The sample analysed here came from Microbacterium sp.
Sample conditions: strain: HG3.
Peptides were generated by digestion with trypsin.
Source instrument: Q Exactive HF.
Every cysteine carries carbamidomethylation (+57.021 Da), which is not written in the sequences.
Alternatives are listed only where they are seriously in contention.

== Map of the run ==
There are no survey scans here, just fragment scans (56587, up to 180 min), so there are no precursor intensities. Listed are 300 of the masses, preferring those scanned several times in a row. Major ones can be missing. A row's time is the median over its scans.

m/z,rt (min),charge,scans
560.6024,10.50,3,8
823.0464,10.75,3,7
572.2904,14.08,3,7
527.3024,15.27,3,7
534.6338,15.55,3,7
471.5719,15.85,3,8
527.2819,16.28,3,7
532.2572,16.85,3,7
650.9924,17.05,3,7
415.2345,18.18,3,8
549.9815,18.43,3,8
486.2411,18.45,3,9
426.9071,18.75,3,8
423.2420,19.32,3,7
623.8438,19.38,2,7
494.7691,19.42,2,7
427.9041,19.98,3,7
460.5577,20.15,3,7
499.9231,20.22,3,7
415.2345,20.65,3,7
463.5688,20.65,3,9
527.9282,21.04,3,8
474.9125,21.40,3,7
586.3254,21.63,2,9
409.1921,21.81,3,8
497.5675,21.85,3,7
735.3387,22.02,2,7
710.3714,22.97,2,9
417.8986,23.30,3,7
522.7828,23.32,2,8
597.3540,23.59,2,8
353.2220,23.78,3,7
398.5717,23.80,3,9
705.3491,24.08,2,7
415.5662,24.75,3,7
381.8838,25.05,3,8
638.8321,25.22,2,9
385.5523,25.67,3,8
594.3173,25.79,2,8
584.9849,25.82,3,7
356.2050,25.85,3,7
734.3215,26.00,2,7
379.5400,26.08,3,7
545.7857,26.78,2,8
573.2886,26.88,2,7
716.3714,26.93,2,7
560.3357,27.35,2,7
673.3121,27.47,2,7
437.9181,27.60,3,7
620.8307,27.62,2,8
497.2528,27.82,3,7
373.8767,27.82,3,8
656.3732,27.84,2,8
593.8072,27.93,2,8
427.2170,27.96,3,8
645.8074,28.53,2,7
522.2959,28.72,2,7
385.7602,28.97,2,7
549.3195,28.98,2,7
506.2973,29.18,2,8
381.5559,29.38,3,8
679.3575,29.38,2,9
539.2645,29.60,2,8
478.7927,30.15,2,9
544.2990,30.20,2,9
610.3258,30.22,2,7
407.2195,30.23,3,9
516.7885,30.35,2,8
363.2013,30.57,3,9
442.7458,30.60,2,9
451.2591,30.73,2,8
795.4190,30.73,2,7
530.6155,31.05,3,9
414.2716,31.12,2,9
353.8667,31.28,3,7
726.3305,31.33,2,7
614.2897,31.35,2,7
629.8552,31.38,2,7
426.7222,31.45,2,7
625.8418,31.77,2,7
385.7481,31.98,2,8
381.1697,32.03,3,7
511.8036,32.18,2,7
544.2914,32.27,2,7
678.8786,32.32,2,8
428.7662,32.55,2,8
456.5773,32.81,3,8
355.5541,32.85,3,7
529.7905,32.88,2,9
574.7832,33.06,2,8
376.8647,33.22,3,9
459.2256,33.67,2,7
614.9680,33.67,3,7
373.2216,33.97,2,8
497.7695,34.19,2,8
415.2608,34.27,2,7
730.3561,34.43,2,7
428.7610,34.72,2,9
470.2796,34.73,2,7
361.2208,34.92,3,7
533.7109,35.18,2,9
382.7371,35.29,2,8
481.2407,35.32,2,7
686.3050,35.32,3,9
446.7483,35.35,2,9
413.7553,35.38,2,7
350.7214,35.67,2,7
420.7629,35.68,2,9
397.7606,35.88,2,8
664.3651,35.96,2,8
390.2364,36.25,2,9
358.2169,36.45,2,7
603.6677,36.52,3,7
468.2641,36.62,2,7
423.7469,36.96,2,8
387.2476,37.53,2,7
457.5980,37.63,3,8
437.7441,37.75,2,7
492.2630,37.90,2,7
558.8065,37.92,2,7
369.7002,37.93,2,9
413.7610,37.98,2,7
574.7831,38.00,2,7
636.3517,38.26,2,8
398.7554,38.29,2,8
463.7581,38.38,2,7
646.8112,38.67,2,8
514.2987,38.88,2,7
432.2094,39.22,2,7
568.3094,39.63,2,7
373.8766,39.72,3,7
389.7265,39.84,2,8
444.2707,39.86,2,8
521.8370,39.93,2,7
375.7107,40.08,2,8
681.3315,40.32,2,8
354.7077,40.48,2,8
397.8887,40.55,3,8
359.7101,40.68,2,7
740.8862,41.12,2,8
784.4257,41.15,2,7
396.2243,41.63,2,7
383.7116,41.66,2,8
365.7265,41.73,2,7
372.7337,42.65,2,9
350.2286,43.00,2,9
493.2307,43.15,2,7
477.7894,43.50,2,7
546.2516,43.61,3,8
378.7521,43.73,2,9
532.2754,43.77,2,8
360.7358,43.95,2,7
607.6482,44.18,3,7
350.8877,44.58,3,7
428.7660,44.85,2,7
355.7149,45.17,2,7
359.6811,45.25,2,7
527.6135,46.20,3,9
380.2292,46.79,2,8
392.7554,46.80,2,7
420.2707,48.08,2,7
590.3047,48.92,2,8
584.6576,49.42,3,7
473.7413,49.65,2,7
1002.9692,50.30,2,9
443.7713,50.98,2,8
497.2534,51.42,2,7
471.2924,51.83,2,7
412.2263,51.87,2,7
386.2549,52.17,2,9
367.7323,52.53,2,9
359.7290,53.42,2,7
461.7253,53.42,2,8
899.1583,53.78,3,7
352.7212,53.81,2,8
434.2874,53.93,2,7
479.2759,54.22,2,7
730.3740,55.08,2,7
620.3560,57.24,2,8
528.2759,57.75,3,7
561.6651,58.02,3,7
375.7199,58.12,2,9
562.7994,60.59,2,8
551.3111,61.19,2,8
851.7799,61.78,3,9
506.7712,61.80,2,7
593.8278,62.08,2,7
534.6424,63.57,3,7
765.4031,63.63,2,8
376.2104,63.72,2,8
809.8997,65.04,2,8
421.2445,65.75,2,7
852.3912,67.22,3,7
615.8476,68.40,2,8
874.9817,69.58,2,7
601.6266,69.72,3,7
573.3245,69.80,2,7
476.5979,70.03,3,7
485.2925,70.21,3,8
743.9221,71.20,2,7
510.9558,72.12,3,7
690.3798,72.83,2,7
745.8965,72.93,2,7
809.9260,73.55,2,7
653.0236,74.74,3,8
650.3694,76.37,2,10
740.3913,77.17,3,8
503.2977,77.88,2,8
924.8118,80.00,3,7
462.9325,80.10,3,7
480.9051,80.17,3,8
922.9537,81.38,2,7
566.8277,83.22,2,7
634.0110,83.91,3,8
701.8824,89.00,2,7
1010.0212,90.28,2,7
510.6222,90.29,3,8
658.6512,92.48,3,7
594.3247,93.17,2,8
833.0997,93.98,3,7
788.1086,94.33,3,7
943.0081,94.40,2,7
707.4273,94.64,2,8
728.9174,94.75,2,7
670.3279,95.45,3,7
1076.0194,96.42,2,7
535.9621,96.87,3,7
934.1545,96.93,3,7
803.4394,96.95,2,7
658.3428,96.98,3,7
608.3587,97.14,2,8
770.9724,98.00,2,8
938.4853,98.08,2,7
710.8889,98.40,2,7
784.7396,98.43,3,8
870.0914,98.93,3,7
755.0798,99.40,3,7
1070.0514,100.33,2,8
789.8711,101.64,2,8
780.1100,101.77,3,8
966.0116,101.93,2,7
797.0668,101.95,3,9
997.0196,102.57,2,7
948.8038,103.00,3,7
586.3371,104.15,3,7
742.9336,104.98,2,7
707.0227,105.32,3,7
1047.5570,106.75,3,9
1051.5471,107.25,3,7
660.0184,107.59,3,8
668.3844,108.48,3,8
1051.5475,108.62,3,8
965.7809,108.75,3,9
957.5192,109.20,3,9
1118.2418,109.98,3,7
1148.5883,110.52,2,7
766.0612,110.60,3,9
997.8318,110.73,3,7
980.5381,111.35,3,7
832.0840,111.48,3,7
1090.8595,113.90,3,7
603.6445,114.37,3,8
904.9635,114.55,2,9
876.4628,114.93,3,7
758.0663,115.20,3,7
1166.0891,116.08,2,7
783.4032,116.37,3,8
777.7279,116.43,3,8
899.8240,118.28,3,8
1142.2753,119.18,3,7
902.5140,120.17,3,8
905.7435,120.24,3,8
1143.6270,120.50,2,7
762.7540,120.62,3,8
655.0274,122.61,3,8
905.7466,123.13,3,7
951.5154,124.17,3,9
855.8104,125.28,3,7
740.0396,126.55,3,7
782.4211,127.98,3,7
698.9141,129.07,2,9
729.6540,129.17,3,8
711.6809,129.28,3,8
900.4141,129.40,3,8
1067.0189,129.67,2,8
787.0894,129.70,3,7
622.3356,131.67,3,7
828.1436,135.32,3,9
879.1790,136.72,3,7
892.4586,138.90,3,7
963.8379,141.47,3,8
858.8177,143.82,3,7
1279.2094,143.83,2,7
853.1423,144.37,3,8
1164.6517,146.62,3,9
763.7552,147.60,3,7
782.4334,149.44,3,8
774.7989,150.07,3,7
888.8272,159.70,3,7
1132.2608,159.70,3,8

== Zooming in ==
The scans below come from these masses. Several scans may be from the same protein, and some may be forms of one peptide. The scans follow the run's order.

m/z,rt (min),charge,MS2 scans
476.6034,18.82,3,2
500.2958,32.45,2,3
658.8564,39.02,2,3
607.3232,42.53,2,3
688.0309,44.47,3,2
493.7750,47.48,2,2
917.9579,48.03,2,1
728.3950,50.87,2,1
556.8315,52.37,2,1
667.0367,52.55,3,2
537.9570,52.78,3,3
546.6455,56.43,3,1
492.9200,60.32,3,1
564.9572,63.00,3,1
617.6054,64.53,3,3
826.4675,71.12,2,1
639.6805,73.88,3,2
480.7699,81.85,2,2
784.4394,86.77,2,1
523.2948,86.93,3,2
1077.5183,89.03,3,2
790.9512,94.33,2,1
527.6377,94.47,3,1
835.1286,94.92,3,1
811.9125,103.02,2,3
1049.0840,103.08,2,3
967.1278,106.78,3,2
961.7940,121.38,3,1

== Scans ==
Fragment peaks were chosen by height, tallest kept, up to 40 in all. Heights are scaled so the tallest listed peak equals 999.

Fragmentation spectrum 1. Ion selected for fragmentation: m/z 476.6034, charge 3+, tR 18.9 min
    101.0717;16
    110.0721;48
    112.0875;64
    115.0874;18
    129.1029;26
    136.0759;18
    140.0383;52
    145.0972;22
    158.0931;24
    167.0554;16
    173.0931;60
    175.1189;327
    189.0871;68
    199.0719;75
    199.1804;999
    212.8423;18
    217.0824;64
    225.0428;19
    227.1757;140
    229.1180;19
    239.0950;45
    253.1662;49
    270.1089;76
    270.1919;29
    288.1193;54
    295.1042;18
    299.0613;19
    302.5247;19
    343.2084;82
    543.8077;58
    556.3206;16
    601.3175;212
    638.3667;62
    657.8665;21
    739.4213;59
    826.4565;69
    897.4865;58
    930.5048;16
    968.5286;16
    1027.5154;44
Proposed peptides: {"LIDTAASTGRVPAR": 0.90}
Labelled peaks: 175.1189 (y1), 343.2084 (y3), 543.8077 (y11^2+), 601.3175 (y12^2+), 657.8665 (y13^2+), 227.1757 (b2), 158.0931 (y1-NH3), 638.3667 (y6-NH3), 739.4213 (y7-NH3), 826.4565 (y8-NH3), 897.4865 (y9-NH3), 199.1804 (a2), 145.0972 (internal-TA-CO), 173.0931 (internal-TA), 189.0871 (internal-ST), 199.0719 (internal-DT-H2O), 217.0824 (internal-DT), 229.1180 (internal-ID), 270.1089 (internal-DTA-H2O), 288.1193 (internal-DTA), 112.0875 (imm. R-NH3)

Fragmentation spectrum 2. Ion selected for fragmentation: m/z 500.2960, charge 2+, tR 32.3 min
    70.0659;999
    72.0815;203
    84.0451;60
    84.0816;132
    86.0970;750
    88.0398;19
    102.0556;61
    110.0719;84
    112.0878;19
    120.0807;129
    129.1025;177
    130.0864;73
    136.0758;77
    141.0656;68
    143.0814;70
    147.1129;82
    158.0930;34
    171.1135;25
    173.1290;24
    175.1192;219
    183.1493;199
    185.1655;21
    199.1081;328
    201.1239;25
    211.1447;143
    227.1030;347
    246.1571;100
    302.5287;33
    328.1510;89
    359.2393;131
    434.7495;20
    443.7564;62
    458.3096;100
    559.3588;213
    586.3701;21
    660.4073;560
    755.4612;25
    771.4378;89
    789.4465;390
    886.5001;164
Proposed peptides: {"LPETTVIAR": 0.99}
Labelled peaks: 175.1192 (y1), 246.1571 (y2), 359.2393 (y3), 458.3096 (y4), 559.3588 (y5), 660.4073 (y6), 789.4465 (y7), 886.5001 (y8), 443.7564 (y8^2+), 211.1447 (b2), 158.0930 (y1-NH3), 771.4378 (y7-H2O), 434.7495 (y8-H2O^2+), 183.1493 (a2), 173.1290 (internal-TV-CO), 199.1081 (internal-PE-CO), 201.1239 (internal-TV), 227.1030 (internal-PE), 328.1510 (internal-PET), 70.0659 (imm. P), 72.0815 (imm. V), 84.0451 (imm. E-H2O), 86.0970 (imm. L/I), 102.0556 (imm. E), 112.0878 (imm. R-NH3)

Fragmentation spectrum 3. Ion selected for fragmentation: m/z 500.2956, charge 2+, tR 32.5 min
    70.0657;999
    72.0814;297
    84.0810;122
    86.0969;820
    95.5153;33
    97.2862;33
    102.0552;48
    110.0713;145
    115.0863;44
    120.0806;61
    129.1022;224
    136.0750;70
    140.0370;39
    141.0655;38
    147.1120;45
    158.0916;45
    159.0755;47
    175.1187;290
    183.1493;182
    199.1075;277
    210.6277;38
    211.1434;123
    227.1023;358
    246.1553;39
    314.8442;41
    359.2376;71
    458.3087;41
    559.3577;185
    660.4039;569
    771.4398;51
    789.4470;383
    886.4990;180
The same precursor as scan 2 and at about the same time. Recurring here: that scan's y1, y2, y3, y4, y5, y6, y7 and y8.
Proposed peptides: {"LPETTVIAR": 0.99}
Labelled peaks: 175.1187 (y1), 246.1553 (y2), 359.2376 (y3), 458.3087 (y4), 559.3577 (y5), 660.4039 (y6), 789.4470 (y7), 886.4990 (y8), 211.1434 (b2), 158.0916 (y1-NH3), 771.4398 (y7-H2O), 183.1493 (a2), 199.1075 (internal-PE-CO), 227.1023 (internal-PE), 70.0657 (imm. P), 72.0814 (imm. V), 86.0969 (imm. L/I), 102.0552 (imm. E)

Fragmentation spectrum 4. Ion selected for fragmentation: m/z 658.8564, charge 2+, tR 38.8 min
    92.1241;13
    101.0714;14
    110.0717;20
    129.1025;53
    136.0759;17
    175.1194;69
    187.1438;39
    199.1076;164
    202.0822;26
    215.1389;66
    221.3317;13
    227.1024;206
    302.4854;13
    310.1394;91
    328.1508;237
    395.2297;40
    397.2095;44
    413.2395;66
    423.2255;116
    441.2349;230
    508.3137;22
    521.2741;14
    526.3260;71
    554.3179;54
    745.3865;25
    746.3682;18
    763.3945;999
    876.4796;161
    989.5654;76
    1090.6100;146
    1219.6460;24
Proposed peptides: {"PETLIPTTSTTR": 0.99}
Labelled peaks: 175.1194 (y1), 763.3945 (y7), 876.4796 (y8), 989.5654 (y9), 1090.6100 (y10), 1219.6460 (y11), 227.1024 (b2), 328.1508 (b3), 441.2349 (b4), 554.3179 (b5), 745.3865 (y7-H2O), 746.3682 (y7-NH3), 310.1394 (b3-H2O), 423.2255 (b4-H2O), 199.1076 (a2), 413.2395 (a4), 526.3260 (a5), 187.1438 (internal-TL-CO), 215.1389 (internal-TL)

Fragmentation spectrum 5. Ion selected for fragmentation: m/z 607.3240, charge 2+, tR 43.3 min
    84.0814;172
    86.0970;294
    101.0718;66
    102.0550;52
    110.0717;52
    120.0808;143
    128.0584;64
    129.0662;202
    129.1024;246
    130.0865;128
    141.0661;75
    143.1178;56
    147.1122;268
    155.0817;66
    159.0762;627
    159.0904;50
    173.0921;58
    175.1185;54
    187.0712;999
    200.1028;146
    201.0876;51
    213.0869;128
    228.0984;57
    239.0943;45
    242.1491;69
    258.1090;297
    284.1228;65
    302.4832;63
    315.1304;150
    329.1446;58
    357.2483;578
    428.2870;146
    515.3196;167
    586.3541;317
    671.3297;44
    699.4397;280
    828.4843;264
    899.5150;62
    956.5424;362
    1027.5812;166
Proposed peptides: {"DAAGAELASAPLK": 0.99}
Labelled peaks: 147.1122 (y1), 357.2483 (y3), 428.2870 (y4), 515.3196 (y5), 586.3541 (y6), 699.4397 (y7), 828.4843 (y8), 899.5150 (y9), 956.5424 (y10), 1027.5812 (y11), 187.0712 (b2), 258.1090 (b3), 315.1304 (b4), 129.1024 (y1-H2O), 130.0865 (y1-NH3), 159.0762 (a2), 101.0718 (internal-AG-CO), 129.0662 (internal-AG), 173.0921 (internal-AE-CO), 200.1028 (internal-AAG), 201.0876 (internal-AE), 329.1446 (internal-AGAE), 84.0814 (imm. K-NH3), 86.0970 (imm. L/I), 102.0550 (imm. E)

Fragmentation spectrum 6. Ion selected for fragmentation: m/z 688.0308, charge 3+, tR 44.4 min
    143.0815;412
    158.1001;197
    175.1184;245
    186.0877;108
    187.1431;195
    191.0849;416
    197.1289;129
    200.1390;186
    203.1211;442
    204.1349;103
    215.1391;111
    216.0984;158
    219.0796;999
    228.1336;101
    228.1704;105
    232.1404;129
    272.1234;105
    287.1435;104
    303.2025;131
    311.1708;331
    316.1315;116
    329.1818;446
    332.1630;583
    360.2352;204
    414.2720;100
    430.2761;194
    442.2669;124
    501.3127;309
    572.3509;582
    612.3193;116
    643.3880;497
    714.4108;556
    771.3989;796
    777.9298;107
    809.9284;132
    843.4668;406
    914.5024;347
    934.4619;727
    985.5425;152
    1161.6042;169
Proposed peptides: {"VKQAQHAANEAAEAAAAALAR": 0.90}
Source protein: Serine--tRNA ligase (serS, A0A4Y4B7L3, Microbacterium maritypicum)
Labelled peaks: 175.1184 (y1), 430.2761 (y4), 501.3127 (y5), 572.3509 (y6), 643.3880 (y7), 843.4668 (y9), 914.5024 (y10), 985.5425 (y11), 228.1704 (b2), 272.1234 (internal-EAA)

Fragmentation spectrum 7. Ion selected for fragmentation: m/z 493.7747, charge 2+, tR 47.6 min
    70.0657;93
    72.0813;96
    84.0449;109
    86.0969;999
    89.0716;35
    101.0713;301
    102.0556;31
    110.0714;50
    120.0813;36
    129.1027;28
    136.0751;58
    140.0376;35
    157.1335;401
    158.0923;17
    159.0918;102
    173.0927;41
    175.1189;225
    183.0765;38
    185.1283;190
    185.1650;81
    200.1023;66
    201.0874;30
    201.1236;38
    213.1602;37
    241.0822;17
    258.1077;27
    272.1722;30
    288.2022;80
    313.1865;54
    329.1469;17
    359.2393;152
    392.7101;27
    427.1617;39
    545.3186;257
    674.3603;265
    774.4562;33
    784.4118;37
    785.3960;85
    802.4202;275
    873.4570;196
Proposed peptides: {"LAQEWALR": 0.99}
Source protein: DNA topoisomerase (ATP-hydrolyzing) (F6W70_08890, A0AAD3ZZX7, Microbacterium maritypicum)
Labelled peaks: 175.1189 (y1), 288.2022 (y2), 359.2393 (y3), 545.3186 (y4), 674.3603 (y5), 802.4202 (y6), 873.4570 (y7), 185.1283 (b2), 313.1865 (b3), 158.0923 (y1-NH3), 784.4118 (y6-H2O), 785.3960 (y6-NH3), 392.7101 (y6-H2O^2+), 157.1335 (a2), 200.1023 (internal-AQ), 258.1077 (internal-QE), 329.1469 (internal-AQE), 84.0449 (imm. E-H2O), 86.0969 (imm. L/I), 101.0713 (imm. Q), 102.0556 (imm. E), 159.0918 (imm. W)

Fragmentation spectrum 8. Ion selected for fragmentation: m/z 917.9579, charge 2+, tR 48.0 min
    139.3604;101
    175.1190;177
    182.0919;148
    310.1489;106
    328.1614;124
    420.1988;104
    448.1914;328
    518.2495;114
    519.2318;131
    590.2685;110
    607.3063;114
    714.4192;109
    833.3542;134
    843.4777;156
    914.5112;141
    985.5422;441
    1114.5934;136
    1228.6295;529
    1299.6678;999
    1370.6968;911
Compared with scan 6, the neutral mass is about 227.17 Da lighter. Shared peaks include that scan's y1, y9, y10 and y11.
Proposed peptides: {"QAQHAANEAAEAAAAALAR": 0.99}
Source protein: Serine--tRNA ligase (serS, A0A4Y4B7L3, Microbacterium maritypicum)
Labelled peaks: 175.1190 (y1), 714.4192 (y8), 843.4777 (y9), 914.5112 (y10), 985.5422 (y11), 1114.5934 (y12), 1228.6295 (y13), 1299.6678 (y14), 1370.6968 (y15), 328.1614 (b3), 607.3063 (b6), 182.0919 (b2-H2O), 310.1489 (b3-H2O), 448.1914 (b4-NH3), 518.2495 (b5-H2O), 519.2318 (b5-NH3), 590.2685 (b6-NH3), 833.3542 (b8-NH3)

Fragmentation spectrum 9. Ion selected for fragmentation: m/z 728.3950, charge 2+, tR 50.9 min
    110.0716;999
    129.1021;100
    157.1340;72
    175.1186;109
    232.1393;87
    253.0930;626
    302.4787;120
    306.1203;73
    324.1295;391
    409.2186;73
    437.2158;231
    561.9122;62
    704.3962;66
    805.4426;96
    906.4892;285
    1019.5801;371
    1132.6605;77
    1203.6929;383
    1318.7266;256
Proposed peptides: {"HDAILTTVETTVR": 0.99}
Source protein: DNA topoisomerase (ATP-hydrolyzing) (F6W70_08890, A0AAD3ZZX7, Microbacterium maritypicum)
Labelled peaks: 175.1186 (y1), 704.3962 (y6), 805.4426 (y7), 906.4892 (y8), 1019.5801 (y9), 1132.6605 (y10), 1203.6929 (y11), 1318.7266 (y12), 253.0930 (b2), 324.1295 (b3), 437.2158 (b4), 306.1203 (b3-H2O), 409.2186 (a4), 110.0716 (imm. H)

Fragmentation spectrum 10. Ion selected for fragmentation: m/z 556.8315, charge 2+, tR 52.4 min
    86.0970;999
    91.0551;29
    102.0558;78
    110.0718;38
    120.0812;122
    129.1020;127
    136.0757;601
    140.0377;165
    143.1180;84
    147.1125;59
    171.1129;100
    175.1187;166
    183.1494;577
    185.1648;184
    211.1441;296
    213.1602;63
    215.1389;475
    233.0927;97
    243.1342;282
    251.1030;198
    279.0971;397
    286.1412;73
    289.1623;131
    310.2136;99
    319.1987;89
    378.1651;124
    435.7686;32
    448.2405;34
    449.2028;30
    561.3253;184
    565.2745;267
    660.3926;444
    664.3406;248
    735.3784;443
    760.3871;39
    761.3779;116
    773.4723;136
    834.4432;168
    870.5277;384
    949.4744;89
Proposed peptides: {"IEPIVLETAK": 0.99}
Labelled peaks: 147.1125 (y1), 319.1987 (y3), 448.2405 (y4), 561.3253 (y5), 660.3926 (y6), 773.4723 (y7), 870.5277 (y8), 435.7686 (y8^2+), 243.1342 (b2), 129.1020 (y1-H2O), 215.1389 (a2), 310.2136 (internal-PIV), 86.0970 (imm. L/I), 102.0558 (imm. E)
Probably mixed in: YDVAVFENR, charge 2, m/z 556.77; its peaks: 175.1187 (y1), 279.0971 (b2), 289.1623 (y2), 378.1651 (b3), 449.2028 (b4), 565.2745 (y4), 664.3406 (y5), 735.3784 (y6), 834.4432 (y7), 949.4744 (y8)

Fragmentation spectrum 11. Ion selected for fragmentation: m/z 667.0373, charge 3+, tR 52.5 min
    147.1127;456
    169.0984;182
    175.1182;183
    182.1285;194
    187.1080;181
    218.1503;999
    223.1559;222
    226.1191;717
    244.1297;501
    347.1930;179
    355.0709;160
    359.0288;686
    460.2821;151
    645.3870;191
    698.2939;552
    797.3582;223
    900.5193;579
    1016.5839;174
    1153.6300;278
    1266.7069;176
Proposed peptides: {"VDKGVAYIHEEIGKLEAK": 0.90}
Source protein: 3-hydroxyacyl-CoA dehydrogenase (MLI01_19590, A0A4Y4B9V7, Microbacterium maritypicum)
Labelled peaks: 147.1127 (y1), 218.1503 (y2), 347.1930 (y3), 460.2821 (y4), 645.3870 (y6), 1153.6300 (y10), 1266.7069 (y11), 187.1080 (a2)

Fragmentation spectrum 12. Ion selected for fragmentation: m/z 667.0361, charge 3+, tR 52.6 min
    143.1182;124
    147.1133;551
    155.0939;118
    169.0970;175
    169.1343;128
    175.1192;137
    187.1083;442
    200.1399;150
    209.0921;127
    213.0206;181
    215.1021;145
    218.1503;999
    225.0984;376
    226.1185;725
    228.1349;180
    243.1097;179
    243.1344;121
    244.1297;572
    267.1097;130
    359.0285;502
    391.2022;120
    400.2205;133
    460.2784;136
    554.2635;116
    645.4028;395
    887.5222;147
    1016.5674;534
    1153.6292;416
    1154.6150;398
Same precursor as scan 11 and at about the same time. Shared peaks include scan 11's y1, y2, y4 and y10.
Proposed peptides: {"VDKGVAYIHEEIGKLEAK": 0.99}
Source protein: 3-hydroxyacyl-CoA dehydrogenase (MLI01_19590, A0A4Y4B9V7, Microbacterium maritypicum)
Labelled peaks: 147.1133 (y1), 218.1503 (y2), 460.2784 (y4), 887.5222 (y8), 1016.5674 (y9), 1153.6292 (y10), 215.1021 (b2), 400.2205 (b4), 200.1399 (y2-H2O), 187.1083 (a2), 228.1349 (internal-GVA), 243.1344 (internal-EI), 244.1297 (internal-DK), 267.1097 (internal-HE), 391.2022 (internal-GVAY)

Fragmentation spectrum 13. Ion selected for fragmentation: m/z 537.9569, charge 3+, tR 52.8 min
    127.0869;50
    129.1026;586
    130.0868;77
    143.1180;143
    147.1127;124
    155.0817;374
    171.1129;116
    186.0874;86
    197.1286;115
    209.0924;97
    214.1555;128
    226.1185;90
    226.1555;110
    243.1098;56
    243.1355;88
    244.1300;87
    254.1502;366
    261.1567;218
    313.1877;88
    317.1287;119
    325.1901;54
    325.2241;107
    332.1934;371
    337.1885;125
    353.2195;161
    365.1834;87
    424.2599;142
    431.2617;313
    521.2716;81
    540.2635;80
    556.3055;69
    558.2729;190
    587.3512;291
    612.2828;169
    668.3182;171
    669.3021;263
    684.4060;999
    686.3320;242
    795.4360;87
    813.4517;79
Proposed peptides: {"QIAMNAGLEPGVVANK": 0.99}
Labelled peaks: 147.1127 (y1), 261.1567 (y2), 332.1934 (y3), 431.2617 (y4), 587.3512 (y6), 684.4060 (y7), 813.4517 (y8), 313.1877 (b3), 558.2729 (b5), 686.3320 (b7), 129.1026 (y1-H2O), 130.0868 (y1-NH3), 244.1300 (y2-NH3), 795.4360 (y8-H2O), 540.2635 (b5-H2O), 612.2828 (b6-NH3), 668.3182 (b7-H2O), 669.3021 (b7-NH3), 214.1555 (a2), 127.0869 (internal-PG-CO), 143.1180 (internal-GL-CO), 155.0817 (internal-PG), 171.1129 (internal-GL), 186.0874 (internal-NA), 243.1098 (internal-NAG), 243.1355 (internal-LE), 254.1502 (internal-PGV), 317.1287 (internal-AMN), 353.2195 (internal-PGVV), 424.2599 (internal-PGVVA)

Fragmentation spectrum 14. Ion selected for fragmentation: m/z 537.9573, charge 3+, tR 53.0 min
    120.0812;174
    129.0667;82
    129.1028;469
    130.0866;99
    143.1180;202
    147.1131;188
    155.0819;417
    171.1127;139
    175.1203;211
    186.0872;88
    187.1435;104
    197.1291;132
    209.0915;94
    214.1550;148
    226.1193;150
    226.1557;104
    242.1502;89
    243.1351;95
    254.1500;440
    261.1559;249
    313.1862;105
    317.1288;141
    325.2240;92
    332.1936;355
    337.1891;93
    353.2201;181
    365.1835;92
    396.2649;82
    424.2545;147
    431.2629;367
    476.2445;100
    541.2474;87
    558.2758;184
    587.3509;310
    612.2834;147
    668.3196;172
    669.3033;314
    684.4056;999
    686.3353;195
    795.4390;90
Same precursor as scan 13 and at about the same time. Recurring here: that scan's b5, b7, y1, y2, y3, y4, y6 and y7.
Proposed peptides: {"QIAMNAGLEPGVVANK": 0.99}
Labelled peaks: 147.1131 (y1), 261.1559 (y2), 332.1936 (y3), 431.2629 (y4), 587.3509 (y6), 684.4056 (y7), 242.1502 (b2), 313.1862 (b3), 558.2758 (b5), 686.3353 (b7), 129.1028 (y1-H2O), 130.0866 (y1-NH3), 795.4390 (y8-H2O), 541.2474 (b5-NH3), 612.2834 (b6-NH3), 668.3196 (b7-H2O), 669.3033 (b7-NH3), 214.1550 (a2), 129.0667 (internal-AG), 143.1180 (internal-GL-CO), 155.0819 (internal-PG), 171.1127 (internal-GL), 186.0872 (internal-NA), 243.1351 (internal-LE), 254.1500 (internal-PGV), 317.1288 (internal-AMN), 353.2201 (internal-PGVV), 424.2545 (internal-PGVVA)

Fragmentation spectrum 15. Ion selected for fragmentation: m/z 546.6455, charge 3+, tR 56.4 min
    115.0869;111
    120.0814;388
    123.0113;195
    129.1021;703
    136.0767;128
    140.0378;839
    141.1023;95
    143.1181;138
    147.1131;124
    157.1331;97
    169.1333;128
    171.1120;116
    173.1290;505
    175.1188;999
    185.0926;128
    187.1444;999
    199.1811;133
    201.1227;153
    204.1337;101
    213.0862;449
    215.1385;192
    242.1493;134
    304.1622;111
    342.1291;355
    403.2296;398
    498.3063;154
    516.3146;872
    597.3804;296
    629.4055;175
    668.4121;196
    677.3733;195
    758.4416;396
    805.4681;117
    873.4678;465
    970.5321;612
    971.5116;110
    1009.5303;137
Proposed peptides: {"KQGLAVAPDEILVER": 0.99}
Labelled peaks: 175.1188 (y1), 304.1622 (y2), 403.2296 (y3), 516.3146 (y4), 629.4055 (y5), 758.4416 (y6), 873.4678 (y7), 970.5321 (y8), 498.3063 (b5), 597.3804 (b6), 668.4121 (b7), 1009.5303 (b10), 143.1181 (internal-GL-CO), 171.1120 (internal-GL), 185.0926 (internal-PD-CO), 213.0862 (internal-PD), 242.1493 (internal-GLA), 342.1291 (internal-PDE)

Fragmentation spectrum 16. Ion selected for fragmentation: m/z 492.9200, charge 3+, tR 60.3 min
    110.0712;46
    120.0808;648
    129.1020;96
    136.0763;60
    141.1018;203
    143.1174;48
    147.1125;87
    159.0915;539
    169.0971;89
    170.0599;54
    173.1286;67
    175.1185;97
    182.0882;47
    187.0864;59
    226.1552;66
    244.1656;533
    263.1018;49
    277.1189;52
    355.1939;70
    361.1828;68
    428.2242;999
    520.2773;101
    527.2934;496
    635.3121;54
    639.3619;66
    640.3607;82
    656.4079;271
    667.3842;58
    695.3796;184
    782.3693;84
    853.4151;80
Proposed peptides: {"RVGDVPAFDFEPK": 0.99}
Source protein: Serine--tRNA ligase (serS, A0A4Y4B7L3, Microbacterium maritypicum)
Labelled peaks: 147.1125 (y1), 244.1656 (y2), 520.2773 (y4), 635.3121 (y5), 782.3693 (y6), 853.4151 (y7), 428.2242 (b4), 527.2934 (b5), 695.3796 (b7), 129.1020 (y1-H2O), 226.1552 (y2-H2O), 355.1939 (y3-H2O), 120.0808 (b2-NH3^2+), 667.3842 (a7), 141.1018 (internal-PA-CO), 169.0971 (internal-PA), 263.1018 (internal-FD), 277.1189 (internal-FE)

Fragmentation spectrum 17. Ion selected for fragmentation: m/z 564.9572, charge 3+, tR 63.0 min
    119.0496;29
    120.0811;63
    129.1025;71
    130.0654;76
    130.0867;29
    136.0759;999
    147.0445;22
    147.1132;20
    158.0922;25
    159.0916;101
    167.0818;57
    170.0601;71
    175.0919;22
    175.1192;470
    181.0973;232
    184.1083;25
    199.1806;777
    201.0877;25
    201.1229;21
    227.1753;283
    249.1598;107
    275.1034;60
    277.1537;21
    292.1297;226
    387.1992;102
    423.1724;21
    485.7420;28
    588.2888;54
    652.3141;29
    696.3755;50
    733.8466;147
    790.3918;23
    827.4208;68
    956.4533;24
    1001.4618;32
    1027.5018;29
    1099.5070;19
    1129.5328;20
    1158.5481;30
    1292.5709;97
Proposed peptides: {"ILYQMAEMGLRPDR": 0.90}
Source protein: DNA topoisomerase (ATP-hydrolyzing) (F6W70_08890, A0AAD3ZZX7, Microbacterium maritypicum)
Labelled peaks: 175.1192 (y1), 387.1992 (y3), 588.2888 (y10^2+), 652.3141 (y11^2+), 733.8466 (y12^2+), 790.3918 (y13^2+), 227.1753 (b2), 158.0922 (y1-NH3), 696.3755 (y6-NH3), 827.4208 (y7-NH3), 956.4533 (y8-NH3), 1027.5018 (y9-NH3), 1158.5481 (y10-NH3), 199.1806 (a2), 201.0877 (internal-AE), 249.1598 (internal-LY-CO), 277.1537 (internal-LY), 292.1297 (internal-YQ), 423.1724 (internal-YQM), 136.0759 (imm. Y)

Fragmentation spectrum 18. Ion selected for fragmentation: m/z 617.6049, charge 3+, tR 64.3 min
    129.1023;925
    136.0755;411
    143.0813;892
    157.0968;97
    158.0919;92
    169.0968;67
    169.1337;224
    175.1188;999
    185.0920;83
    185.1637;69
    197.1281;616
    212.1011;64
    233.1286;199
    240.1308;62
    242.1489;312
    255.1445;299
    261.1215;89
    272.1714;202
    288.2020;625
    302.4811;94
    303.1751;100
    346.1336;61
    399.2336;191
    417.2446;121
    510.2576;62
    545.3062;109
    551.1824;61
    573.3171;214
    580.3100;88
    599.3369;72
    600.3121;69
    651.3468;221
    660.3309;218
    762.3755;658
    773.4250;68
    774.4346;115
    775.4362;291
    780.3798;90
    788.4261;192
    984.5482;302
Proposed peptides: no peptide assigned

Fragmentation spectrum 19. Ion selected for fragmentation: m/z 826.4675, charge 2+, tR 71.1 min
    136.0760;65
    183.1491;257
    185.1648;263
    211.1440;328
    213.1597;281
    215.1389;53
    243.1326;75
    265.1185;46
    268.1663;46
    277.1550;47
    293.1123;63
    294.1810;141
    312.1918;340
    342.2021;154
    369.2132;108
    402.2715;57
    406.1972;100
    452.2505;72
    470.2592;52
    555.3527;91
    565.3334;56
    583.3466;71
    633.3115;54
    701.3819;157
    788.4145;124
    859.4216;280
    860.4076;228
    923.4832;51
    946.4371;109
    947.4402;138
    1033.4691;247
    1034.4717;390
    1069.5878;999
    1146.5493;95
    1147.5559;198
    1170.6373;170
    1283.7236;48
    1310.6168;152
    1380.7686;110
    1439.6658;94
Proposed peptides: {"TGLPLTPIASPSDAAIK": 0.65, "TGLPITPIASPSDAAIK": 0.20}
Labelled peaks for the leading candidate: 402.2715 (y4), 701.3819 (y7), 788.4145 (y8), 1069.5878 (y11), 1170.6373 (y12), 1283.7236 (y13), 1380.7686 (y14), 369.2132 (b4), 583.3466 (b6), 565.3334 (b6-H2O), 555.3527 (a6), 268.1663 (internal-GLP), 294.1810 (internal-PLT-H2O), 312.1918 (internal-PLT)
Probably mixed in: VLEYLSSPEWANSR, charge 2, m/z 825.91; its peaks: 213.1597 (b2), 342.2021 (b3), 633.3115 (y5), 946.4371 (y8), 1033.4691 (y9), 1146.5493 (y10)

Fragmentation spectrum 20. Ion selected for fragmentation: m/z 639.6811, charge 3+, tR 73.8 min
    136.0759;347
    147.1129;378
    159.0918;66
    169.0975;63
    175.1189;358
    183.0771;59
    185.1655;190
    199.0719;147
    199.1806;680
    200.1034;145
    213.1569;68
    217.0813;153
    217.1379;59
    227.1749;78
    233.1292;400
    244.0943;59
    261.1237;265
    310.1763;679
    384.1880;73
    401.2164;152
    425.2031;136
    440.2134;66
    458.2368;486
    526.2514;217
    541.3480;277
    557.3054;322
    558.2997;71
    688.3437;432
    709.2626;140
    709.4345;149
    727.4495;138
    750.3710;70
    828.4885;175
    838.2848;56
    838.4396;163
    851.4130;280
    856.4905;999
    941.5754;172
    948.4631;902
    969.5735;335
Proposed peptides: {"RTGIIVSELPYMVGPER": 0.99}
Source protein: DNA topoisomerase (ATP-hydrolyzing) (F6W70_08890, A0AAD3ZZX7, Microbacterium maritypicum)
Labelled peaks: 175.1189 (y1), 401.2164 (y3), 458.2368 (y4), 557.3054 (y5), 688.3437 (y6), 851.4130 (y7), 948.4631 (y8), 541.3480 (b5), 727.4495 (b7), 856.4905 (b8), 969.5735 (b9), 384.1880 (y3-NH3), 709.4345 (b7-H2O), 941.5754 (a9), 199.0719 (internal-SE-H2O), 199.1806 (internal-II-CO), 217.0813 (internal-SE), 227.1749 (internal-II), 233.1292 (internal-PY-CO), 261.1237 (internal-PY), 136.0759 (imm. Y)

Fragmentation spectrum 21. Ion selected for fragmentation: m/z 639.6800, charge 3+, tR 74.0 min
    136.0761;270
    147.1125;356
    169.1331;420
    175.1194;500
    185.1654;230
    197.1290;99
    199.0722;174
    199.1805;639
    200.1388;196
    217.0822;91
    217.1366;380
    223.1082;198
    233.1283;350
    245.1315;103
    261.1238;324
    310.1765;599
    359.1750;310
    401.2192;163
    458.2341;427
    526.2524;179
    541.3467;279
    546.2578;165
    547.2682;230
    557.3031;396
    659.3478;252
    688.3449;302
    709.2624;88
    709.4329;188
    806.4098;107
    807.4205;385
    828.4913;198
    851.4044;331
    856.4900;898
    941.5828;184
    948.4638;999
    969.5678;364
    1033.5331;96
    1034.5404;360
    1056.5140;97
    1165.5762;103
The same precursor as scan 20 and at about the same time. Shared peaks include scan 20's b9, y1, y3, y4, y5, y6, y7 and y8.
Proposed peptides: {"RTGIIVSELPYMVGPER": 0.99}
Source protein: DNA topoisomerase (ATP-hydrolyzing) (F6W70_08890, A0AAD3ZZX7, Microbacterium maritypicum)
Labelled peaks: 175.1194 (y1), 401.2192 (y3), 458.2341 (y4), 557.3031 (y5), 688.3449 (y6), 851.4044 (y7), 948.4638 (y8), 541.3467 (b5), 856.4900 (b8), 969.5678 (b9), 709.4329 (b7-H2O), 828.4913 (a8), 941.5828 (a9), 199.0722 (internal-SE-H2O), 217.0822 (internal-SE), 233.1283 (internal-PY-CO), 261.1238 (internal-PY), 136.0761 (imm. Y)

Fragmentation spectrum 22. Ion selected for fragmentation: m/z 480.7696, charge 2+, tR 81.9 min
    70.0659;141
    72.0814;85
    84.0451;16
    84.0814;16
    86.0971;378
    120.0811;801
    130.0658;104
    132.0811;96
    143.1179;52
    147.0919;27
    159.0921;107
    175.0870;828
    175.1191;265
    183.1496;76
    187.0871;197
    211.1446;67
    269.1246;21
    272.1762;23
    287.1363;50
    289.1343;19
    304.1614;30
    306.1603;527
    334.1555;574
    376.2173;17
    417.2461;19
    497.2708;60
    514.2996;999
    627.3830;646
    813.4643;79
Proposed peptides: {"FWLPIER": 0.99}
Labelled peaks: 175.1191 (y1), 304.1614 (y2), 417.2461 (y3), 514.2996 (y4), 627.3830 (y5), 813.4643 (y6), 334.1555 (b2), 287.1363 (y2-NH3), 497.2708 (y4-NH3), 306.1603 (a2), 183.1496 (internal-LP-CO), 211.1446 (internal-LP), 70.0659 (imm. P), 84.0451 (imm. E-H2O), 86.0971 (imm. L/I), 120.0811 (imm. F), 159.0921 (imm. W)

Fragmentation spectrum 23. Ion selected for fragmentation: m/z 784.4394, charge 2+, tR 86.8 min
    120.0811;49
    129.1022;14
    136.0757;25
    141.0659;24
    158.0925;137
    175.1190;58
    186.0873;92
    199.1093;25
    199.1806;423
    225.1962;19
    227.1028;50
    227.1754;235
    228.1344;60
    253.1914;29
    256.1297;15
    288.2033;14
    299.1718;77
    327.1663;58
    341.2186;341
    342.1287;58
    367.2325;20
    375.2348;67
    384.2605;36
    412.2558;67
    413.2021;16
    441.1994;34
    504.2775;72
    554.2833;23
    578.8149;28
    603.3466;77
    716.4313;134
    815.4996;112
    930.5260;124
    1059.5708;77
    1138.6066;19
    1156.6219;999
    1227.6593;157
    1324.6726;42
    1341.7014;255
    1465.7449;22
Proposed peptides: {"LINAPEDVLVESLR": 0.99}
Labelled peaks: 175.1190 (y1), 288.2033 (y2), 375.2348 (y3), 504.2775 (y4), 603.3466 (y5), 716.4313 (y6), 815.4996 (y7), 930.5260 (y8), 1059.5708 (y9), 1156.6219 (y10), 578.8149 (y10^2+), 1227.6593 (y11), 1341.7014 (y12), 227.1754 (b2), 341.2186 (b3), 412.2558 (b4), 158.0925 (y1-NH3), 1138.6066 (y10-H2O), 1324.6726 (y12-NH3), 199.1806 (a2), 384.2605 (a4), 186.0873 (internal-NA), 199.1093 (internal-PE-CO), 227.1028 (internal-PE), 228.1344 (internal-IN), 299.1718 (internal-INA), 342.1287 (internal-PED), 441.1994 (internal-PEDV), 554.2833 (internal-PEDVL)

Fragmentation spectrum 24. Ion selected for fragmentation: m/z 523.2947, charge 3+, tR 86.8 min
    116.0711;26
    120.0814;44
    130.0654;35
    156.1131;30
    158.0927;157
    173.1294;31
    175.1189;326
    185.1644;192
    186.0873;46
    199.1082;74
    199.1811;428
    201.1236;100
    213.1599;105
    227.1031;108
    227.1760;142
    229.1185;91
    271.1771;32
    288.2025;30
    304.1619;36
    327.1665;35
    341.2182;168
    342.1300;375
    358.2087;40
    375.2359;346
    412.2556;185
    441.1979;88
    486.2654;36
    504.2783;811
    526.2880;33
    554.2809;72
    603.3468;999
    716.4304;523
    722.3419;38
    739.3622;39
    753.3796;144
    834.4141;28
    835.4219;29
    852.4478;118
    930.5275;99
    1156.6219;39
Same neutral mass as scan 23, in a different charge state and at about the same time. Recurring here: scan 23's y1, y2, y3, y4, y5, y6, y8 and y10.
Proposed peptides: {"LINAPEDVLVESLR": 0.99}
Labelled peaks: 175.1189 (y1), 288.2025 (y2), 375.2359 (y3), 504.2783 (y4), 603.3468 (y5), 716.4304 (y6), 930.5275 (y8), 1156.6219 (y10), 227.1760 (b2), 341.2182 (b3), 412.2556 (b4), 753.3796 (b7), 852.4478 (b8), 158.0927 (y1-NH3), 271.1771 (y2-NH3), 358.2087 (y3-NH3), 486.2654 (y4-H2O), 835.4219 (b8-NH3), 199.1811 (a2), 173.1294 (internal-SL-CO), 185.1644 (internal-VL-CO), 186.0873 (internal-NA), 199.1082 (internal-PE-CO), 201.1236 (internal-SL), 213.1599 (internal-VL), 227.1031 (internal-PE), 229.1185 (internal-VE), 342.1300 (internal-PED), 441.1979 (internal-PEDV), 554.2809 (internal-PEDVL)

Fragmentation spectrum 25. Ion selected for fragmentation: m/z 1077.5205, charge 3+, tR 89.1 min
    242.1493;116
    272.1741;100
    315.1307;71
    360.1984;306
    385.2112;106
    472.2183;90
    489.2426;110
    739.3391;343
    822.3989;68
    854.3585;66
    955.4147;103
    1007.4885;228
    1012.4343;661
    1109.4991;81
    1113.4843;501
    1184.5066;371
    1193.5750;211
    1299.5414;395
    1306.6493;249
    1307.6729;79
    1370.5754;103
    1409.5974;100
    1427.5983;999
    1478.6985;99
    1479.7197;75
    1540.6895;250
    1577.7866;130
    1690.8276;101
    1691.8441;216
Proposed peptides: {"GALQGEGAHSVWIGDVLIGADATGTDSYEANR": 0.99}
Labelled peaks: 360.1984 (y3), 489.2426 (y4), 739.3391 (y6), 854.3585 (y7), 955.4147 (y8), 1012.4343 (y9), 1113.4843 (y10), 1184.5066 (y11), 1299.5414 (y12), 1370.5754 (y13), 1427.5983 (y14), 1540.6895 (y15), 242.1493 (b3), 1007.4885 (b11), 1193.5750 (b12), 1306.6493 (b13), 1478.6985 (b15), 1577.7866 (b16), 1690.8276 (b17), 472.2183 (y4-NH3), 1409.5974 (y14-H2O), 315.1307 (internal-QGE)

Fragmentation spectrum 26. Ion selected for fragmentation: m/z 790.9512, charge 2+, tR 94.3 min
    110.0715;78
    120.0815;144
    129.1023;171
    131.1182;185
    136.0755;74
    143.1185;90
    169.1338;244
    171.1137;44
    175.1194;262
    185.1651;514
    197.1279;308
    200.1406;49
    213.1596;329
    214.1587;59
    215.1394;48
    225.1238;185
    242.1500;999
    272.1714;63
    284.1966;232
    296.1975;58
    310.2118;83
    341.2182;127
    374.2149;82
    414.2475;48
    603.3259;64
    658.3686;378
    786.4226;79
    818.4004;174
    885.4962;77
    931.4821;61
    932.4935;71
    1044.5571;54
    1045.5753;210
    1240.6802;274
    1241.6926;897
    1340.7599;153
Proposed peptides: {"LQVPVLITDLDQAR": 0.99}
Source protein: 3-hydroxyacyl-CoA dehydrogenase (MLI01_19590, A0A4Y4B9V7, Microbacterium maritypicum)
Labelled peaks: 175.1194 (y1), 374.2149 (y3), 818.4004 (y7), 931.4821 (y8), 1044.5571 (y9), 1240.6802 (y11), 242.1500 (b2), 341.2182 (b3), 225.1238 (b2-NH3), 296.1975 (internal-VPV), 310.2118 (internal-PVL), 932.4935 (y8 iso1)

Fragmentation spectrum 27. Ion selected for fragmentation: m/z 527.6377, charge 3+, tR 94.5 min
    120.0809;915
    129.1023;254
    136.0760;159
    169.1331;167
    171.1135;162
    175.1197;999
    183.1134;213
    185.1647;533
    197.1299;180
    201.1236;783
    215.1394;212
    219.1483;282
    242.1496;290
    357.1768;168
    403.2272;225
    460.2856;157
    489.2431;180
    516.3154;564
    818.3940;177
Same neutral mass as scan 26, in a different charge state and at about the same time. Shared peaks include scan 26's b2, y1 and y7.
Proposed peptides: {"LQVPVLITDLDQAR": 0.90}
Source protein: 3-hydroxyacyl-CoA dehydrogenase (MLI01_19590, A0A4Y4B9V7, Microbacterium maritypicum)
Labelled peaks: 175.1197 (y1), 489.2431 (y4), 818.3940 (y7), 242.1496 (b2), 357.1768 (internal-LDQ)

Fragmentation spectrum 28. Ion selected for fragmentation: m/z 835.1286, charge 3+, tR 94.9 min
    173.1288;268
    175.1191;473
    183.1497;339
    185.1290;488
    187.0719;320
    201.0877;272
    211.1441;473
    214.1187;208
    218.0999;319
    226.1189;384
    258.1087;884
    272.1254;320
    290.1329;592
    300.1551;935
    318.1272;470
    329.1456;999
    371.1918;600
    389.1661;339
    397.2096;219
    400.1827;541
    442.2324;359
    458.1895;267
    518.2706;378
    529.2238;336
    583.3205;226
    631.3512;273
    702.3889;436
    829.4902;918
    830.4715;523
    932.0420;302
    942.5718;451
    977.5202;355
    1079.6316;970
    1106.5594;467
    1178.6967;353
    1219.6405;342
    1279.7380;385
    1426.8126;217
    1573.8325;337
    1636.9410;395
Proposed peptides: {"AIDAAAEPGAPLFTVHLGAGALTLAR": 0.90}
Source protein: Spermine synthase (F6W70_14870, A0AAD3X1N6, Microbacterium maritypicum)
Labelled peaks: 175.1191 (y1), 829.4902 (y9), 942.5718 (y10), 1079.6316 (y11), 1178.6967 (y12), 1279.7380 (y13), 1426.8126 (y14), 1636.9410 (y16), 185.1290 (b2), 300.1551 (b3), 371.1918 (b4), 442.2324 (b5), 214.1187 (internal-AAA), 226.1189 (internal-PGA), 258.1087 (internal-DAA), 272.1254 (internal-AAE), 329.1456 (internal-DAAA), 583.3205 (internal-PGAPLF)
Probably mixed in: WMAASLGVDPEKIEFQAIASANR, charge 3, m/z 835.42; its peaks: 318.1272 (b2), 389.1661 (b3), 518.2706 (y5), 631.3512 (y6), 702.3889 (y7), 977.5202 (y9), 1106.5594 (y10), 1219.6405 (y11), 1573.8325 (y14)

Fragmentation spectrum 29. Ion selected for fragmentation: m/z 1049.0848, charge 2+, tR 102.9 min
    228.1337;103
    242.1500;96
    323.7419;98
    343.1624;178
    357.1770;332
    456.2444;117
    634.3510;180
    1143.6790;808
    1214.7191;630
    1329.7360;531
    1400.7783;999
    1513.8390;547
Proposed peptides: {"GAVDLQIADAPTVLVLSTTGR": 0.90}
Source protein: DNA topoisomerase (ATP-hydrolyzing) (F6W70_08890, A0AAD3ZZX7, Microbacterium maritypicum)
Labelled peaks: 634.3510 (y6), 1143.6790 (y11), 1214.7191 (y12), 1329.7360 (y13), 1400.7783 (y14), 1513.8390 (y15), 228.1337 (b3), 343.1624 (b4), 456.2444 (b5), 242.1500 (internal-LQ), 357.1770 (internal-DLQ)

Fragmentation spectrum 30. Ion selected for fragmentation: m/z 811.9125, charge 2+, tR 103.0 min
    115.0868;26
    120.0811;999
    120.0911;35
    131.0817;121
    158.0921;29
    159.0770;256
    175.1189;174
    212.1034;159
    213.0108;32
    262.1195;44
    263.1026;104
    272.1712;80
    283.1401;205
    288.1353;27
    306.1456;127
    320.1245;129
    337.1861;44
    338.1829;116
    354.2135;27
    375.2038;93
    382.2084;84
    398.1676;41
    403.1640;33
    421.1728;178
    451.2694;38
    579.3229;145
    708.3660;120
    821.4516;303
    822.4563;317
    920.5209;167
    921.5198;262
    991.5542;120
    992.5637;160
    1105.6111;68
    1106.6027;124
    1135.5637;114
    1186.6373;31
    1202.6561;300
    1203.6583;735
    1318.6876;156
Proposed peptides: {"TGFDPNAVLEQLYR": 0.99}
Source protein: DNA topoisomerase (ATP-hydrolyzing) (F6W70_08890, A0AAD3ZZX7, Microbacterium maritypicum)
Labelled peaks: 175.1189 (y1), 338.1829 (y2), 451.2694 (y3), 579.3229 (y4), 708.3660 (y5), 821.4516 (y6), 920.5209 (y7), 991.5542 (y8), 1105.6111 (y9), 1202.6561 (y10), 159.0770 (b2), 306.1456 (b3), 421.1728 (b4), 158.0921 (y1-NH3), 288.1353 (b3-H2O), 403.1640 (b4-H2O), 131.0817 (a2), 212.1034 (internal-PN), 263.1026 (internal-FD), 283.1401 (internal-PNA), 320.1245 (internal-GFD), 382.2084 (internal-PNAV), 398.1676 (internal-DPNA), 120.0811 (imm. F), 822.4563 (y6 iso1)

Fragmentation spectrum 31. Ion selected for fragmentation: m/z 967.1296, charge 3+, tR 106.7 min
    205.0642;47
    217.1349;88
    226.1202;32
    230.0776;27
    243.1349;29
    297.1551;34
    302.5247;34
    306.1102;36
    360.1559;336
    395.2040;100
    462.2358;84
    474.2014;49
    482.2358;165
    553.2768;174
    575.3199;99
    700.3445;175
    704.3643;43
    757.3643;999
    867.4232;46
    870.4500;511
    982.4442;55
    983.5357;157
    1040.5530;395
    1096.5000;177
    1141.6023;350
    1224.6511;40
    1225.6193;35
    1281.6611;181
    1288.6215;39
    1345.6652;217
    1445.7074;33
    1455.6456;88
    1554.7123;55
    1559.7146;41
Proposed peptides: {"GKEFIEYDNPFDVGM(+15.99)TGLLGFASGYR": 0.99}
Labelled peaks: 395.2040 (y3), 482.2358 (y4), 553.2768 (y5), 700.3445 (y6), 757.3643 (y7), 870.4500 (y8), 983.5357 (y9), 1040.5530 (y10), 1141.6023 (y11), 1288.6215 (y12), 1345.6652 (y13), 462.2358 (b4), 575.3199 (b5), 704.3643 (b6), 867.4232 (b7), 982.4442 (b8), 1096.5000 (b9), 1455.6456 (b12), 1554.7123 (b13), 1281.6611 (y13-CH4SO), 297.1551 (b3-H2O), 205.0642 (internal-GM(+15.99)), 230.0776 (internal-DN), 243.1349 (internal-IE), 306.1102 (internal-GM(+15.99)T), 360.1559 (internal-PFD), 474.2014 (internal-DNPF)

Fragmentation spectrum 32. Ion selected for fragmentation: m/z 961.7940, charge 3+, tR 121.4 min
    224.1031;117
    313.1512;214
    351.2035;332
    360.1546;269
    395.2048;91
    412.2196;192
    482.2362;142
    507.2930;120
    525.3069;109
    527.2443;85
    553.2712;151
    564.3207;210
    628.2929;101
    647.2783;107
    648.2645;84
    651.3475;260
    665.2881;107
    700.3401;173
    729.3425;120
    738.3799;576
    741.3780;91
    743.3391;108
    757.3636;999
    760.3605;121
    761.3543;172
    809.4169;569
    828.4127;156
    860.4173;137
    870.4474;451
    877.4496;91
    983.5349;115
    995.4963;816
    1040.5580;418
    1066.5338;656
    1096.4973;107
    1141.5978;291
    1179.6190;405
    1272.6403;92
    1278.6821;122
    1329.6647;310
Compared with scan 31, the neutral mass is about 16.01 Da lighter. Recurring here: scan 31's y4, y5, y6, y7, y8, y9, y10 and y11. Moved by the same mass: scan 31's y12 to 1272.6403, y13 to 1329.6647.
Proposed peptides: {"GKEFIEYDNPFDVGMTGLLGFASGYR": 0.90}
Labelled peaks: 395.2048 (y3), 482.2362 (y4), 553.2712 (y5), 700.3401 (y6), 757.3636 (y7), 870.4474 (y8), 983.5349 (y9), 1040.5580 (y10), 1141.5978 (y11), 1272.6403 (y12), 1329.6647 (y13), 1096.4973 (b9), 360.1546 (internal-PFD)
Probably mixed in: STFNNTIVSITDPSGAVIAWASSGGVGFK, charge 3, m/z 961.82; its peaks: 351.2035 (y3), 507.2930 (y5), 651.3475 (y7), 665.2881 (b6), 738.3799 (y8), 809.4169 (y9), 995.4963 (y10), 1066.5338 (y11), 1179.6190 (y12), 1278.6821 (y13)

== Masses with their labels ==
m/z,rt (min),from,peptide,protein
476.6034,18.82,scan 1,LIDTAASTGRVPAR,-
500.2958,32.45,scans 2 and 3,LPETTVIAR,-
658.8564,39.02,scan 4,PETLIPTTSTTR,-
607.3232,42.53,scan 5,DAAGAELASAPLK,-
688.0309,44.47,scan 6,VKQAQHAANEAAEAAAAALAR,serS
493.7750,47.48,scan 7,LAQEWALR,DNA topoisomerase (ATP-hydrolyzing) (A0AAD3ZZX7)
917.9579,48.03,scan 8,QAQHAANEAAEAAAAALAR,serS
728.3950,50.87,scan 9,HDAILTTVETTVR,DNA topoisomerase (ATP-hydrolyzing) (A0AAD3ZZX7)
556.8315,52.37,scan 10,IEPIVLETAK,-
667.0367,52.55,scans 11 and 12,VDKGVAYIHEEIGKLEAK,3-hydroxyacyl-CoA dehydrogenase (A0A4Y4B9V7)
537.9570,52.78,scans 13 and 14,QIAMNAGLEPGVVANK,-
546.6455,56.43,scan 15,KQGLAVAPDEILVER,-
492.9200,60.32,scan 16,RVGDVPAFDFEPK,serS
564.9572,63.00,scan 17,ILYQMAEMGLRPDR,DNA topoisomerase (ATP-hydrolyzing) (A0AAD3ZZX7)
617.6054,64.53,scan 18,unlabelled,-
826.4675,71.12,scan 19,TGLPLTPIASPSDAAIK (I or L uncertain),-
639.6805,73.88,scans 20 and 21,RTGIIVSELPYMVGPER,DNA topoisomerase (ATP-hydrolyzing) (A0AAD3ZZX7)
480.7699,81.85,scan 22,FWLPIER,-
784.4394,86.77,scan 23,LINAPEDVLVESLR,-
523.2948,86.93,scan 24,LINAPEDVLVESLR,-
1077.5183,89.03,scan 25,GALQGEGAHSVWIGDVLIGADATGTDSYEANR,-
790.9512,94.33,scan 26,LQVPVLITDLDQAR,3-hydroxyacyl-CoA dehydrogenase (A0A4Y4B9V7)
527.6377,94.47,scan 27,LQVPVLITDLDQAR,3-hydroxyacyl-CoA dehydrogenase (A0A4Y4B9V7)
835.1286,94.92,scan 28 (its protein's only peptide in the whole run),AIDAAAEPGAPLFTVHLGAGALTLAR,Spermine synthase (A0AAD3X1N6) (rests on one peptide)
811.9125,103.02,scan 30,TGFDPNAVLEQLYR,DNA topoisomerase (ATP-hydrolyzing) (A0AAD3ZZX7)
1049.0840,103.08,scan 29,GAVDLQIADAPTVLVLSTTGR,DNA topoisomerase (ATP-hydrolyzing) (A0AAD3ZZX7)
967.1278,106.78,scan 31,GKEFIEYDNPFDVGM(+15.99)TGLLGFASGYR,-
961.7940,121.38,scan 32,GKEFIEYDNPFDVGMTGLLGFASGYR,-

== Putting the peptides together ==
- Scans 6, 8 and 16: 3 peptides of Serine--tRNA ligase (serS, A0A4Y4B7L3, Microbacterium maritypicum). These scans cover residues 81-101 and 123-135 of its 438 residues.
- Scans 7, 9, 17, 20, 21, 29 and 30: 6 peptides of DNA topoisomerase (ATP-hydrolyzing) (F6W70_08890, A0AAD3ZZX7, Microbacterium maritypicum). These scans cover residues 54-67, 98-105, 260-276, 314-327, 505-525 and 546-558 of its 813 residues.
- Scans 11, 12, 26 and 27: 2 peptides of 3-hydroxyacyl-CoA dehydrogenase (MLI01_19590, A0A4Y4B9V7, Microbacterium maritypicum). These scans cover residues 368-399 of its 718 residues.